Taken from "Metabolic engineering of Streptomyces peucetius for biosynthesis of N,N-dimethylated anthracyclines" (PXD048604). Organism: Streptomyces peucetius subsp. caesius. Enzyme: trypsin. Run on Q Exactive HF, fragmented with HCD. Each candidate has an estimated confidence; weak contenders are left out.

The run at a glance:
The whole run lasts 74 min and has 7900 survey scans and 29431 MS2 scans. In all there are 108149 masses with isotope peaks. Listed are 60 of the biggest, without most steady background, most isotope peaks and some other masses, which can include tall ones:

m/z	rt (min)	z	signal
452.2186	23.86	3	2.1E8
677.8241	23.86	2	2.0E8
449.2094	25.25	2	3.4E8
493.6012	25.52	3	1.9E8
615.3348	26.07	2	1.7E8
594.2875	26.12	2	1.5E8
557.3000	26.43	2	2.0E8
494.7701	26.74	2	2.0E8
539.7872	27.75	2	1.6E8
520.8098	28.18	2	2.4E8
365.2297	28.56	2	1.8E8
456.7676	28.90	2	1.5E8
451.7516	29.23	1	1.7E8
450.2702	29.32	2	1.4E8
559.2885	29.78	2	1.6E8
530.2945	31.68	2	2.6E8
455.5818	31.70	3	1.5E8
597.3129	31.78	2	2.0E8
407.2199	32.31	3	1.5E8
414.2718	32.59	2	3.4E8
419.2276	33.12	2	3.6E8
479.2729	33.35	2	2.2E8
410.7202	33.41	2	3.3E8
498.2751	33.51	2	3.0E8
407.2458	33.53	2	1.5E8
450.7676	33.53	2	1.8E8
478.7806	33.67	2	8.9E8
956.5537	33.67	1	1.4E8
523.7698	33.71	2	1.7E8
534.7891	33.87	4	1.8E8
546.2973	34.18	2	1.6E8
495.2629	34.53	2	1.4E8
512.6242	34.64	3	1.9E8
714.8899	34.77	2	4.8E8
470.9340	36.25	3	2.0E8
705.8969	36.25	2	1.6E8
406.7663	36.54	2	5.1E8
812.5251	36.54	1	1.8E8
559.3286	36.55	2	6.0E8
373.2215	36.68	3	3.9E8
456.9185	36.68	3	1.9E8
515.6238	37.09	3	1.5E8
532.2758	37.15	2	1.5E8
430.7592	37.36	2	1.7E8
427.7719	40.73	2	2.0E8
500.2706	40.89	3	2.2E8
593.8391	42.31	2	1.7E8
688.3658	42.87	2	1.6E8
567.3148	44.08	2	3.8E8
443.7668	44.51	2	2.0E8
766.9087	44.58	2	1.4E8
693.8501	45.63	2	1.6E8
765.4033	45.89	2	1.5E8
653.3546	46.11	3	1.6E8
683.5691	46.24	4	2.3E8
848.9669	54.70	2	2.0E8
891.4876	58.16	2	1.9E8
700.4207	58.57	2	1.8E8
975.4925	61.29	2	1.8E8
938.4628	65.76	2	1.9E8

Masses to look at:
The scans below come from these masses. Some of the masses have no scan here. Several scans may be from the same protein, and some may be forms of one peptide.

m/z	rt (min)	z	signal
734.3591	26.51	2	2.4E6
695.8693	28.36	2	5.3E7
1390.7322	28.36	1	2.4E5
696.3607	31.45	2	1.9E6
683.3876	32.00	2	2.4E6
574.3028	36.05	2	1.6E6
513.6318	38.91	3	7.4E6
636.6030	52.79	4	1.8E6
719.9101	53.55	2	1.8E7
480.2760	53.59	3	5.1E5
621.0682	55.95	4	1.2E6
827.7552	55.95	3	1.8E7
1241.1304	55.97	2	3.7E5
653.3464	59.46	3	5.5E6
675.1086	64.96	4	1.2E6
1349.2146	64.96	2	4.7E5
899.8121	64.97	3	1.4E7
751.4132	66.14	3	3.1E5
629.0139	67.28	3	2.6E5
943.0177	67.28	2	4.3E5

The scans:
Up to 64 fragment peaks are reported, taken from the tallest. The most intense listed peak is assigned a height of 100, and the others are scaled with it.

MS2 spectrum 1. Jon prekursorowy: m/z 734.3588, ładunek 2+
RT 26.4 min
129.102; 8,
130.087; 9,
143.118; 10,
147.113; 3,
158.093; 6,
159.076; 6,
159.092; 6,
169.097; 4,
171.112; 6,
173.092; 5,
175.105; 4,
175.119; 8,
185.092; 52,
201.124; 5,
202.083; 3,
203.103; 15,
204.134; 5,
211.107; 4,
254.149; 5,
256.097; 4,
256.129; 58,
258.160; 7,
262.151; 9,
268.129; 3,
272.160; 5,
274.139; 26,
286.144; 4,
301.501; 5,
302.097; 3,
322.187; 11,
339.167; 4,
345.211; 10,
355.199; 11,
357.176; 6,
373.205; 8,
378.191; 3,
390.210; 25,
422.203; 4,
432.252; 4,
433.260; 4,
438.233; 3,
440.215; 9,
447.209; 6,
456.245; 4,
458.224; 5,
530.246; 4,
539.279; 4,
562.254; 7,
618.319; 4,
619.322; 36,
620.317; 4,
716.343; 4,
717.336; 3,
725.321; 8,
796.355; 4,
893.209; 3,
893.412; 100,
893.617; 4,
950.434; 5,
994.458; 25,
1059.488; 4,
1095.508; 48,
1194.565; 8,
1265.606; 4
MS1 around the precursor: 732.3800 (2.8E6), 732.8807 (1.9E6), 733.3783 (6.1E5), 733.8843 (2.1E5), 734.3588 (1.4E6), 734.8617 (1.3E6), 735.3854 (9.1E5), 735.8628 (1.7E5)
Explained peaks:
143.12: internal AV-CO
158.09: y1-NH3
159.08: internal TG
169.10: internal PA
171.11: internal AV
173.09: internal TA
175.11: a2
175.12: y1
185.09: b2-H2O
201.12: internal VT
203.10: b2
254.15: internal TAV-H2O
256.13: b3-H2O
272.16: internal TAV
274.14: b3
345.21: a4
355.20: b4-H2O
373.21: b4
390.21: y4
447.21: y9++
456.25: b5-H2O
562.25: y6
725.32: y7
796.36: y8
893.41: y9
994.46: y10
1095.51: y11
1194.57: y12
1265.61: y13
ID: TTAVTTPAYGDTGGR (confidence 0.99)

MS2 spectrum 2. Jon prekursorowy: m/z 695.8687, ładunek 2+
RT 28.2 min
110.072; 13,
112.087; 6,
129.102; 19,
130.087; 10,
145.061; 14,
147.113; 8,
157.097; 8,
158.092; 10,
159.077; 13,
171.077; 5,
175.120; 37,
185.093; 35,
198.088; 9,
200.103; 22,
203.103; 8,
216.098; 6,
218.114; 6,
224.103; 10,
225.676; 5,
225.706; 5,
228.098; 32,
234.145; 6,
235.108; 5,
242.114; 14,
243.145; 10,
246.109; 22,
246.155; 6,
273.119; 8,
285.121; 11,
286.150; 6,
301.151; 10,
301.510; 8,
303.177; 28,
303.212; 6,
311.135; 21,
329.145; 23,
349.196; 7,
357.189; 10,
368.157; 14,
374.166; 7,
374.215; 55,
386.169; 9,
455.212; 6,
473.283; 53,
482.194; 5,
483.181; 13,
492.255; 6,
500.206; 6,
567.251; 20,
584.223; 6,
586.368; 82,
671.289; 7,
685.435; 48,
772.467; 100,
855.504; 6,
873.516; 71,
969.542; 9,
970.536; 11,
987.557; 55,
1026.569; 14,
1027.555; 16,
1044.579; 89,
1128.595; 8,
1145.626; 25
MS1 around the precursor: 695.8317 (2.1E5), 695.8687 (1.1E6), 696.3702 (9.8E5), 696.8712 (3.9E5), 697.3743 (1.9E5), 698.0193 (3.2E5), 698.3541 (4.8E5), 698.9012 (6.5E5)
Explained peaks:
112.09: R-NH3 immonium
145.06: b2
158.09: y1-NH3
159.08: internal GT
175.12: y1
185.09: internal TT-H2O
198.09: internal NT-H2O
200.10: internal AGA
203.10: internal TT
216.10: internal NT
218.11: a3
228.10: b3-H2O
246.11: b3
246.16: y2
273.12: internal TGN
286.15: y3-NH3
303.18: y3
329.15: b4-H2O
357.19: y4-NH3
374.17: internal TTGN
374.22: y4
386.17: b5-H2O
473.28: y5
500.21: b6-H2O
586.37: y6
685.44: y7
772.47: y8
855.50: y9-H2O
873.52: y9
969.54: y10-H2O
970.54: y10-NH3
987.56: y10
1026.57: y11-H2O
1027.56: y11-NH3
1044.58: y11
1128.60: y12-NH3
1145.63: y12
ID: SGTTGNTSVIVAGAR (confidence 0.99)
Protein: Probable acetyl-CoA acetyltransferase (OGH68_25190, A0ABY6IBR1)

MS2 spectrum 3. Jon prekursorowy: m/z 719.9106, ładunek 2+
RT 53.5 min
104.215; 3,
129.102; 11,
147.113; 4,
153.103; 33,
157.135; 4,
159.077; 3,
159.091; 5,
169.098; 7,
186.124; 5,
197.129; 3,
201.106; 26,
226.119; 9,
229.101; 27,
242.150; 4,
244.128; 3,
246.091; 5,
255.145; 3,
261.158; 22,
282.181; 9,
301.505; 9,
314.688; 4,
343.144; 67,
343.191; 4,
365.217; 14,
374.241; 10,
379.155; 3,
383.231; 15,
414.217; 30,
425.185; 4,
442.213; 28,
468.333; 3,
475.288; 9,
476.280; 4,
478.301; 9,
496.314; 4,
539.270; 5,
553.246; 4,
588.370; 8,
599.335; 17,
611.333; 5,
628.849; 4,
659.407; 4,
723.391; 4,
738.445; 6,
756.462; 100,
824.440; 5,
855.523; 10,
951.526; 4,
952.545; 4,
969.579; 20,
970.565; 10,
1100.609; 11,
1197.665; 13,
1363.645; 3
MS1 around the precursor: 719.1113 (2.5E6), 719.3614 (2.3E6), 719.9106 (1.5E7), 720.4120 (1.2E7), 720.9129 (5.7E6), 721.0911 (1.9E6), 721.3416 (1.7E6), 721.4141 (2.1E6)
Explained peaks:
129.10: y1-H2O
147.11: y1
242.15: b3
244.13: y2-NH3
261.16: y2
282.18: internal PAL
343.14: internal PMN
374.24: y3
383.23: internal PALT
442.21: internal PMNV
475.29: y4
476.28: y9-H2O++
496.31: internal PALTI
588.37: y5
599.34: y11++
659.41: y6
738.45: y7-H2O
756.46: y7
855.52: y8
952.55: y9-NH3
969.58: y9
1100.61: y10
1197.67: y11
ID: AGIPMNVPALTINK (confidence 0.99)
Protein: Probable acetyl-CoA acetyltransferase (OGH68_25190, A0ABY6IBR1)

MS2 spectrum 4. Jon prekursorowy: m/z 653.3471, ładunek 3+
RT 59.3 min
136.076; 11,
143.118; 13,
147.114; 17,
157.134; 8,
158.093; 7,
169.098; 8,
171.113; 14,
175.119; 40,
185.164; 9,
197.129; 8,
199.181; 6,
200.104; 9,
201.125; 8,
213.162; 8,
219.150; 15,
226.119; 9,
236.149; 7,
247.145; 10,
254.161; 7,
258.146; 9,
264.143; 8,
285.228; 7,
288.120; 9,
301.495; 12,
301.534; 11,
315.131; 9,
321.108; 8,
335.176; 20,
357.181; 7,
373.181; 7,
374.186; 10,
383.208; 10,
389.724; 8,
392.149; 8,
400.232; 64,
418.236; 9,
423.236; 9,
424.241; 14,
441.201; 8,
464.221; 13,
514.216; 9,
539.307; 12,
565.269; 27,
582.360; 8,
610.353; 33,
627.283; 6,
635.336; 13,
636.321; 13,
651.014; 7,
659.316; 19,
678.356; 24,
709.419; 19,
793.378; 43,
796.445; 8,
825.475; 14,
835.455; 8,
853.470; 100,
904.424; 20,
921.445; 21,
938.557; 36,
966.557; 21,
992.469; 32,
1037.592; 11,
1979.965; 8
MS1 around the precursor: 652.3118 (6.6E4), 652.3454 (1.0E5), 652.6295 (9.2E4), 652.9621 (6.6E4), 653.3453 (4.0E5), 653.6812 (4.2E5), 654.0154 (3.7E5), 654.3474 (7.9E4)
Explained peaks:
143.12: internal VA-CO
147.11: y1
171.11: internal VA
200.10: internal AQ
236.15: b2-H2O
254.16: b2
258.15: internal AVS
288.12: internal TEG
315.13: internal AQD
335.18: y3
357.18: internal QDL
383.21: internal PWV
389.72: b7-H2O++
418.24: b8-H2O++
464.22: y4
539.31: b4
565.27: y5
610.35: b5
678.36: y6
709.42: b6
793.38: y7
796.45: b7
825.48: a8
835.46: b8-H2O
853.47: b8
904.42: y8-NH3
921.45: y8
938.56: a9
966.56: b9
992.47: y9
1037.59: b10
ID: RPWVAVSGLAQDLTEGMK (confidence 0.99)

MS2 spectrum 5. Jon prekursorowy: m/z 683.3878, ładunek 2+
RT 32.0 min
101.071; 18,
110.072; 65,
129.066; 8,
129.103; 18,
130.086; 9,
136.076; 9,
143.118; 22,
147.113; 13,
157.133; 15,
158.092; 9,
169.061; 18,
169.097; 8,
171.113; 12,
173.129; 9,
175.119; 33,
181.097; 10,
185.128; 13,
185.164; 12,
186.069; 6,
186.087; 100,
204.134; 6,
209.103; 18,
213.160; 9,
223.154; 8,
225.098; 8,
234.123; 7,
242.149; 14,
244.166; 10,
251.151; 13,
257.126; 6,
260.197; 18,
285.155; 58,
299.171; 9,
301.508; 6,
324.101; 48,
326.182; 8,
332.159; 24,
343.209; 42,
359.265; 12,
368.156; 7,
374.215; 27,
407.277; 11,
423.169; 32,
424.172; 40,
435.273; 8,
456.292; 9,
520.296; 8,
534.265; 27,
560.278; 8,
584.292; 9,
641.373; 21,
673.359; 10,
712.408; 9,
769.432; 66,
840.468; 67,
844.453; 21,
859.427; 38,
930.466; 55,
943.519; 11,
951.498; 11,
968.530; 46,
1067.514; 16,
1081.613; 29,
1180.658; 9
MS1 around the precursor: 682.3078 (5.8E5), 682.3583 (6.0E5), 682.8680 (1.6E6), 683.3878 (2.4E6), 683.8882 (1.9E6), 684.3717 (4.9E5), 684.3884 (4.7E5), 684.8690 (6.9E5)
Explained peaks:
101.07: Q immonium
129.07: internal AG
158.09: a2
169.06: b2-NH3
169.10: internal PA
175.12: y1
185.16: internal VL-CO
186.09: b2
213.16: internal VL
242.15: internal LQ
257.13: internal QAG
285.16: b3
299.17: internal GQI
326.18: y3-NH3
343.21: y3
456.29: y4
641.37: y6
712.41: y7
769.43: y8
840.47: y9
951.50: y10-NH3
968.53: y10
1081.61: y11
ID: GQVLQAGAGQIPAR (confidence 0.99)
Protein: Probable acetyl-CoA acetyltransferase (OGH68_25190, A0ABY6IBR1)

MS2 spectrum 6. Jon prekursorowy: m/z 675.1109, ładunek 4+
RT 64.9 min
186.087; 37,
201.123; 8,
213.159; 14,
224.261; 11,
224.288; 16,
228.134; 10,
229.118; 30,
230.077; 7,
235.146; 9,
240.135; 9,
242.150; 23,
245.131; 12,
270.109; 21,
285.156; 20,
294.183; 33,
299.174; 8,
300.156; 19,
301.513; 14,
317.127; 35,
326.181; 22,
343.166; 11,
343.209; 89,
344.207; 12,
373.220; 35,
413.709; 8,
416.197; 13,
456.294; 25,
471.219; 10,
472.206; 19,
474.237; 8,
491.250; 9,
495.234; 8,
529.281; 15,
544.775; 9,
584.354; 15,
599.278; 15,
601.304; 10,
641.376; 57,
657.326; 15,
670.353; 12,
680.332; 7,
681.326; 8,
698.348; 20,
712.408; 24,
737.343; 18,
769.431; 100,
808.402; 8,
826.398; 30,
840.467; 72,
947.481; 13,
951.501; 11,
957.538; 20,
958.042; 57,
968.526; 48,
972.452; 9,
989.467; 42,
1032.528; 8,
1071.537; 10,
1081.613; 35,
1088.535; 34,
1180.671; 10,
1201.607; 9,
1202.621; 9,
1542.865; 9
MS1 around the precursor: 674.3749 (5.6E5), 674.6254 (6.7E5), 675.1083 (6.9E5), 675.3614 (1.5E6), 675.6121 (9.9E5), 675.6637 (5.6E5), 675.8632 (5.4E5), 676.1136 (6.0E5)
Relative to scan 5, the neutral mass is about 1331.65 Da heavier. Shared peaks include scan 5's y3, y4, y6, y7, y8, y9, y10 and y11.
Explained peaks:
186.09: internal GQ
213.16: internal VI
228.13: internal QV
230.08: internal GGD
242.15: b3
245.13: internal IM
285.16: internal GQV
299.17: b4
317.13: internal MGQ
326.18: y3-NH3
343.21: y3
416.20: internal MGQV
456.29: y4
471.22: b6
584.35: y5
599.28: b7
641.38: y6
670.35: a8
680.33: b8-H2O
681.33: b8-NH3
698.35: b8
712.41: y7
769.43: y8
808.40: b9-H2O
826.40: b9
840.47: y9
951.50: y10-NH3
968.53: y10
972.45: b10-NH3
989.47: b10
1081.61: y11
1088.54: b11
1180.67: y12
1201.61: b12
1202.62: b12 M+1
ID: AGIGGDQVQYVIMGQVLQAGAGQIPAR (confidence 0.99)
Protein: Probable acetyl-CoA acetyltransferase (OGH68_25190, A0ABY6IBR1)

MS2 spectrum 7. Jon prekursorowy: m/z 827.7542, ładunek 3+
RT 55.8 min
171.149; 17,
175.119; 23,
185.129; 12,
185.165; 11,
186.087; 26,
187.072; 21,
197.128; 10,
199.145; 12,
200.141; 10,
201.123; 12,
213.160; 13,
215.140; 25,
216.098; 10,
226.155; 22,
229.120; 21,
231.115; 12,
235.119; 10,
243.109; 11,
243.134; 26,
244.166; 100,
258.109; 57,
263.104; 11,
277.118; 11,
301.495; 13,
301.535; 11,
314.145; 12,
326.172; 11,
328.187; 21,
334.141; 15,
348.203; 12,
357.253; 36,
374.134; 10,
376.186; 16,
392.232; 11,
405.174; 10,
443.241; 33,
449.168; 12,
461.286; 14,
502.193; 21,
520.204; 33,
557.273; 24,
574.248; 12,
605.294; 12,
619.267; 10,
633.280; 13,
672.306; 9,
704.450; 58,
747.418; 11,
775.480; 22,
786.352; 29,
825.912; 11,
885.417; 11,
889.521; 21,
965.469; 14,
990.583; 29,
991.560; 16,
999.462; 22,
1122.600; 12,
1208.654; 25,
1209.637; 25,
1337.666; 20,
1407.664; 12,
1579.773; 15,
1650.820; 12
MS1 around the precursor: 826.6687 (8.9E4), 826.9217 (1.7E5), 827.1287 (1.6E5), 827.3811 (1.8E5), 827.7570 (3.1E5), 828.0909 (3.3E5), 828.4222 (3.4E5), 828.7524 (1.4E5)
Explained peaks:
186.09: internal AGG
226.16: y2-H2O
243.11: internal GGQ
244.17: y2
258.11: b3
314.15: internal AGGQ
328.19: internal DIV
334.14: internal GEF
348.20: internal PHL
357.25: y3
376.19: internal FDI
405.17: b4
449.17: internal GEFD
461.29: internal PHLL
502.19: b5-H2O
520.20: b5
605.29: a6
633.28: b6
704.45: y6
775.48: y7
825.91: y16++
889.52: y8
990.58: y9
1208.65: y11
1337.67: y12
1579.77: y15
1650.82: y16
ID: AGEFDIVVAGGQESMTNAPHLLPK (confidence 0.99)
Protein: Probable acetyl-CoA acetyltransferase (OGH68_25190, A0ABY6IBR1)

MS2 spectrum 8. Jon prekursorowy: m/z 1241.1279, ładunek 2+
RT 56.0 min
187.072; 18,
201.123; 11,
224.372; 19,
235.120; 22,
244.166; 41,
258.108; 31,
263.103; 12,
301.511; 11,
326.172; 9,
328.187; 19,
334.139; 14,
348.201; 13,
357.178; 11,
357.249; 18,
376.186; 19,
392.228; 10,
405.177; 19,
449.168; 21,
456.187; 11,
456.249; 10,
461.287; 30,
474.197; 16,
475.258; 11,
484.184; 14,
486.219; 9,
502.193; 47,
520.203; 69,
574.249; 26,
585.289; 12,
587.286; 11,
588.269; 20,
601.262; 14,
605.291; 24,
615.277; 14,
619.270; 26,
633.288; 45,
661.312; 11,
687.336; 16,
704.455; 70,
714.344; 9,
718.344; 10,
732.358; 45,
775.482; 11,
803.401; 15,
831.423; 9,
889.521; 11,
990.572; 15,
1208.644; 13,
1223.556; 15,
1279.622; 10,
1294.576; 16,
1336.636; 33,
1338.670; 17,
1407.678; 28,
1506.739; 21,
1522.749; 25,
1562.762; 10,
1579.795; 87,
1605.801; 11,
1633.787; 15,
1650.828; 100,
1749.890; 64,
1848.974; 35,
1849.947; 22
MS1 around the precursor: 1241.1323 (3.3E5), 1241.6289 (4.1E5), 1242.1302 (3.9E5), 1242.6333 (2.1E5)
Same neutral mass as scan 7, at another charge and at about the same time. The peaks in common include that scan's y2, y3, y7, y8, y9, y11, y15 and y16.
Explained peaks:
187.07: internal GE
235.12: internal PH
244.17: y2
258.11: b3
263.10: internal FD
328.19: internal DIV
334.14: internal GEF
348.20: internal PHL
357.25: y3
376.19: internal FDI
405.18: b4
449.17: internal GEFD
461.29: internal PHLL
475.26: internal FDIV
502.19: b5-H2O
520.20: b5
605.29: a6
615.28: b6-H2O
633.29: b6
714.34: b7-H2O
732.36: b7
775.48: y7
831.42: b8
889.52: y8
990.57: y9
1208.64: y11
1562.76: y15-NH3
1579.80: y15
1633.79: y16-NH3
1650.83: y16
1749.89: y17
1848.97: y18
ID: AGEFDIVVAGGQESMTNAPHLLPK (confidence 0.99)
Protein: Probable acetyl-CoA acetyltransferase (OGH68_25190, A0ABY6IBR1)

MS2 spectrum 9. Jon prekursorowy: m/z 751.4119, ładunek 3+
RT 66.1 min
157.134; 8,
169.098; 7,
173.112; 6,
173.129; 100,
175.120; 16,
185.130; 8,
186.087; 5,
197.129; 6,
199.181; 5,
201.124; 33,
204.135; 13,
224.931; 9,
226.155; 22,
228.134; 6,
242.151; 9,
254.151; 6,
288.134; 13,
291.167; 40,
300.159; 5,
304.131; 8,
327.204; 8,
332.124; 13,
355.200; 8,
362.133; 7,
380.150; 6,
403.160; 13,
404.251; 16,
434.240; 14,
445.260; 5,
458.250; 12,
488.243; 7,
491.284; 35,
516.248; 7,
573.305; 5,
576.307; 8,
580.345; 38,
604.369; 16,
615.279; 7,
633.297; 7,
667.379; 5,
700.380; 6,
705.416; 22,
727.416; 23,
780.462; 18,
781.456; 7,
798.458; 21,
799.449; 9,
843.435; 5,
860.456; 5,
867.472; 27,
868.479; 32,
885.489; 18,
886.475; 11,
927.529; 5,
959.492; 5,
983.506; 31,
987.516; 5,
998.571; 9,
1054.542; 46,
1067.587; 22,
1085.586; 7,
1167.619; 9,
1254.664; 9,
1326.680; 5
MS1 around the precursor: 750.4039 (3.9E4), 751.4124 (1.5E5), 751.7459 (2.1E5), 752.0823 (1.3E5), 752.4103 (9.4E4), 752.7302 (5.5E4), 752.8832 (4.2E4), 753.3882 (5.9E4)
Explained peaks:
157.13: internal LA-CO
173.13: a2
185.13: internal LA
201.12: b2
204.14: y2
226.16: internal PK
291.17: y3
355.20: internal PSGI
404.25: y4
491.28: y5
573.31: internal PSGIFA
580.35: internal PKPSGI
604.37: y6
667.38: b7
705.42: y7
780.46: b8
868.48: y8
927.53: b9
983.51: y9
998.57: b10
1054.54: y10
1067.59: b11-H2O
1167.62: y11
1254.66: y12
ID: SIPKPSGIFASLADYTLSISGK (confidence 0.99)

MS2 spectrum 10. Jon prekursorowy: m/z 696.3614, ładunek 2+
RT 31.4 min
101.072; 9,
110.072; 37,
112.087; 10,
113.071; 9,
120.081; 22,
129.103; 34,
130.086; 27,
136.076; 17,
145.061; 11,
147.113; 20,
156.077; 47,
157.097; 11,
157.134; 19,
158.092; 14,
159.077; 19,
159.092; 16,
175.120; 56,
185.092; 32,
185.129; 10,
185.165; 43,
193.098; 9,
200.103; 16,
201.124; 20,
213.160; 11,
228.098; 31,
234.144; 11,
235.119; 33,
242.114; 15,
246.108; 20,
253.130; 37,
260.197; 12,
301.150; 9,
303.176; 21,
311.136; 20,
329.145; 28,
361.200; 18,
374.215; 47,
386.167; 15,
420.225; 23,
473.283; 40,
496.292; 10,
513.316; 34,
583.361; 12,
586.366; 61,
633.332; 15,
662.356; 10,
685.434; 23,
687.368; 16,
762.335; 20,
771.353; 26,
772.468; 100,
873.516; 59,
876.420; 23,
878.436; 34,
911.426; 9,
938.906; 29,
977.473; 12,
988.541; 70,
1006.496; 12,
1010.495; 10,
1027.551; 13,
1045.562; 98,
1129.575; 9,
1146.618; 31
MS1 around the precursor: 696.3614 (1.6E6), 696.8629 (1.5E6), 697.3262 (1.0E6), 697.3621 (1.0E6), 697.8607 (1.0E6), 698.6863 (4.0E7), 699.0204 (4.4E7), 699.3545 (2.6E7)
Compared with scan 2, this peptide measures about 0.99 Da heavier. The peaks in common include scan 2's y1, y3, y4, y5, y6, y7, y8 and y9. Moved by the same mass: that scan's y10 to 988.54, y11 to 1045.56, y12 to 1146.62.
Explained peaks:
112.09: R-NH3 immonium
145.06: b2
158.09: y1-NH3
159.08: internal GT
175.12: y1
185.17: internal VI-CO
200.10: internal AGA
213.16: internal VI
228.10: b3-H2O
246.11: b3
303.18: y3
329.15: b4-H2O
374.22: y4
386.17: b5-H2O
473.28: y5
586.37: y6
685.43: y7
772.47: y8
873.52: y9
988.54: y10
1027.55: y11-H2O
1045.56: y11
1129.58: y12-NH3
1146.62: y12
ID: SGTTGN(deam)TSVIVAGAR (confidence 0.99)
Protein: Probable acetyl-CoA acetyltransferase (OGH68_25190, A0ABY6IBR1)

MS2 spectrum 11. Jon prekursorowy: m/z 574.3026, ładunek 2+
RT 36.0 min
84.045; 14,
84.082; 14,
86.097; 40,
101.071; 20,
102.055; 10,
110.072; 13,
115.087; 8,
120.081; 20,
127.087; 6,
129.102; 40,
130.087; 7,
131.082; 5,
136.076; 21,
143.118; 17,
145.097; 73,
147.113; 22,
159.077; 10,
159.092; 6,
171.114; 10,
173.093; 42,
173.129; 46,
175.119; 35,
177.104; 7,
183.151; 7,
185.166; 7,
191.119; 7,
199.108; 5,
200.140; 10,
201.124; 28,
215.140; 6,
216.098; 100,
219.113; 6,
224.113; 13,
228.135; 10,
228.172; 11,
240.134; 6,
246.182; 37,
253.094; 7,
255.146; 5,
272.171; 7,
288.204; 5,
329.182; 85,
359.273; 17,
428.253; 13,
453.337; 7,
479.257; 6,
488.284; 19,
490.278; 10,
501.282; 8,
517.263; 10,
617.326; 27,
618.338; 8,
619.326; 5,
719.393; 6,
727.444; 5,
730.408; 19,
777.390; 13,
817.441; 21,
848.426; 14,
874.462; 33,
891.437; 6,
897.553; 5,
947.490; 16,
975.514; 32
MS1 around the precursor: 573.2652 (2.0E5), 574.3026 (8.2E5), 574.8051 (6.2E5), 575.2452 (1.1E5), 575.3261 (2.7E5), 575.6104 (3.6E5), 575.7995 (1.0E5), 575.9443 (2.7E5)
Explained peaks:
84.05: E-H2O immonium
86.10: L/I immonium
102.06: E immonium
145.10: a2
173.09: b2
175.12: y1
479.26: y9-H2O++
488.28: y4
617.33: y5
730.41: y6
817.44: y7
874.46: y8
975.51: y9
ID: TATGSLEELAR (confidence 0.99)
Protein: Lipoprotein (OGH68_09765, A0ABY6I707)

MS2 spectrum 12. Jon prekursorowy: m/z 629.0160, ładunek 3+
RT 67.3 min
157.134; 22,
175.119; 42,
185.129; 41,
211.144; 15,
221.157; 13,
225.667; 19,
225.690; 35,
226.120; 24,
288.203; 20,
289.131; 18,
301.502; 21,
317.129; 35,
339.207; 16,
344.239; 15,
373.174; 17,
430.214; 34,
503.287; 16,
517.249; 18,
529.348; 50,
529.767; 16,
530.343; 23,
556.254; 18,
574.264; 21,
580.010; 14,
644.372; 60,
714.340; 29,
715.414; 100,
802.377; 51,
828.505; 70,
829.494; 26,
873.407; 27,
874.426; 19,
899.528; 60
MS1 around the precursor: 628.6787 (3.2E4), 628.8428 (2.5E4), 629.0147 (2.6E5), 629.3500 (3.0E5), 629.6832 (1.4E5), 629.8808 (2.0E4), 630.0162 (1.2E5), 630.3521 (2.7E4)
Explained peaks:
157.13: internal AI-CO
175.12: y1
185.13: internal AI
288.20: y2
289.13: a2
317.13: b2
373.17: internal SGLD
430.21: b3
517.25: b4
529.35: y4
556.25: b5-H2O
574.26: b5
644.37: y5
715.41: y6
802.38: b7
828.51: y7
873.41: b8
899.53: y8
ID: (cam)-VC(cam)LSGLDAIALADQLIR (confidence 0.90)
Protein: Probable acetyl-CoA acetyltransferase (OGH68_25190, A0ABY6IBR1)

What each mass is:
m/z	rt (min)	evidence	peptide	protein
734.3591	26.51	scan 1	TTAVTTPAYGDTGGR	-
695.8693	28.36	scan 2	SGTTGNTSVIVAGAR	Probable acetyl-CoA acetyltransferase (A0ABY6IBR1)
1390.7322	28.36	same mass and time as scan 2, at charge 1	SGTTGNTSVIVAGAR	Probable acetyl-CoA acetyltransferase (A0ABY6IBR1)
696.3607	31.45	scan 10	SGTTGN(deam)TSVIVAGAR	Probable acetyl-CoA acetyltransferase (A0ABY6IBR1)
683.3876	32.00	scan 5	GQVLQAGAGQIPAR	Probable acetyl-CoA acetyltransferase (A0ABY6IBR1)
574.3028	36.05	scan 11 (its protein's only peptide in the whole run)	TATGSLEELAR	Lipoprotein (A0ABY6I707) (rests on one peptide)
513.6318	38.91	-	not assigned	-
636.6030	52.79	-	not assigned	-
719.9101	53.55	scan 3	AGIPMNVPALTINK	Probable acetyl-CoA acetyltransferase (A0ABY6IBR1)
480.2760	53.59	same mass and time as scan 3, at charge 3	AGIPMNVPALTINK	Probable acetyl-CoA acetyltransferase (A0ABY6IBR1)
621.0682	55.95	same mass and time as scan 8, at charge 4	AGEFDIVVAGGQESMTNAPHLLPK	Probable acetyl-CoA acetyltransferase (A0ABY6IBR1)
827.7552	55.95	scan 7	AGEFDIVVAGGQESMTNAPHLLPK	Probable acetyl-CoA acetyltransferase (A0ABY6IBR1)
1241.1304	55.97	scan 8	AGEFDIVVAGGQESMTNAPHLLPK	Probable acetyl-CoA acetyltransferase (A0ABY6IBR1)
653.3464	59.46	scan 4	RPWVAVSGLAQDLTEGMK	-
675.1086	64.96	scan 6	AGIGGDQVQYVIMGQVLQAGAGQIPAR	Probable acetyl-CoA acetyltransferase (A0ABY6IBR1)
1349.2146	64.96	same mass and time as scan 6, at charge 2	AGIGGDQVQYVIMGQVLQAGAGQIPAR	Probable acetyl-CoA acetyltransferase (A0ABY6IBR1)
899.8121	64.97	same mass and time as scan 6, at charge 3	AGIGGDQVQYVIMGQVLQAGAGQIPAR	Probable acetyl-CoA acetyltransferase (A0ABY6IBR1)
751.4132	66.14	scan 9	SIPKPSGIFASLADYTLSISGK	-
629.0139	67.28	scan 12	(cam)-VC(cam)LSGLDAIALADQLIR	Probable acetyl-CoA acetyltransferase (A0ABY6IBR1)
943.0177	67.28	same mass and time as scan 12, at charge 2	(cam)-VC(cam)LSGLDAIALADQLIR	Probable acetyl-CoA acetyltransferase (A0ABY6IBR1)

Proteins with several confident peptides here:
- Scans 2, 3, 5, 6, 7, 8, 10 and 12: 6 peptides of Probable acetyl-CoA acetyltransferase (OGH68_25190, A0ABY6IBR1). These scans cover residues 2-16, 46-72 and 78-132 of its 400 residues.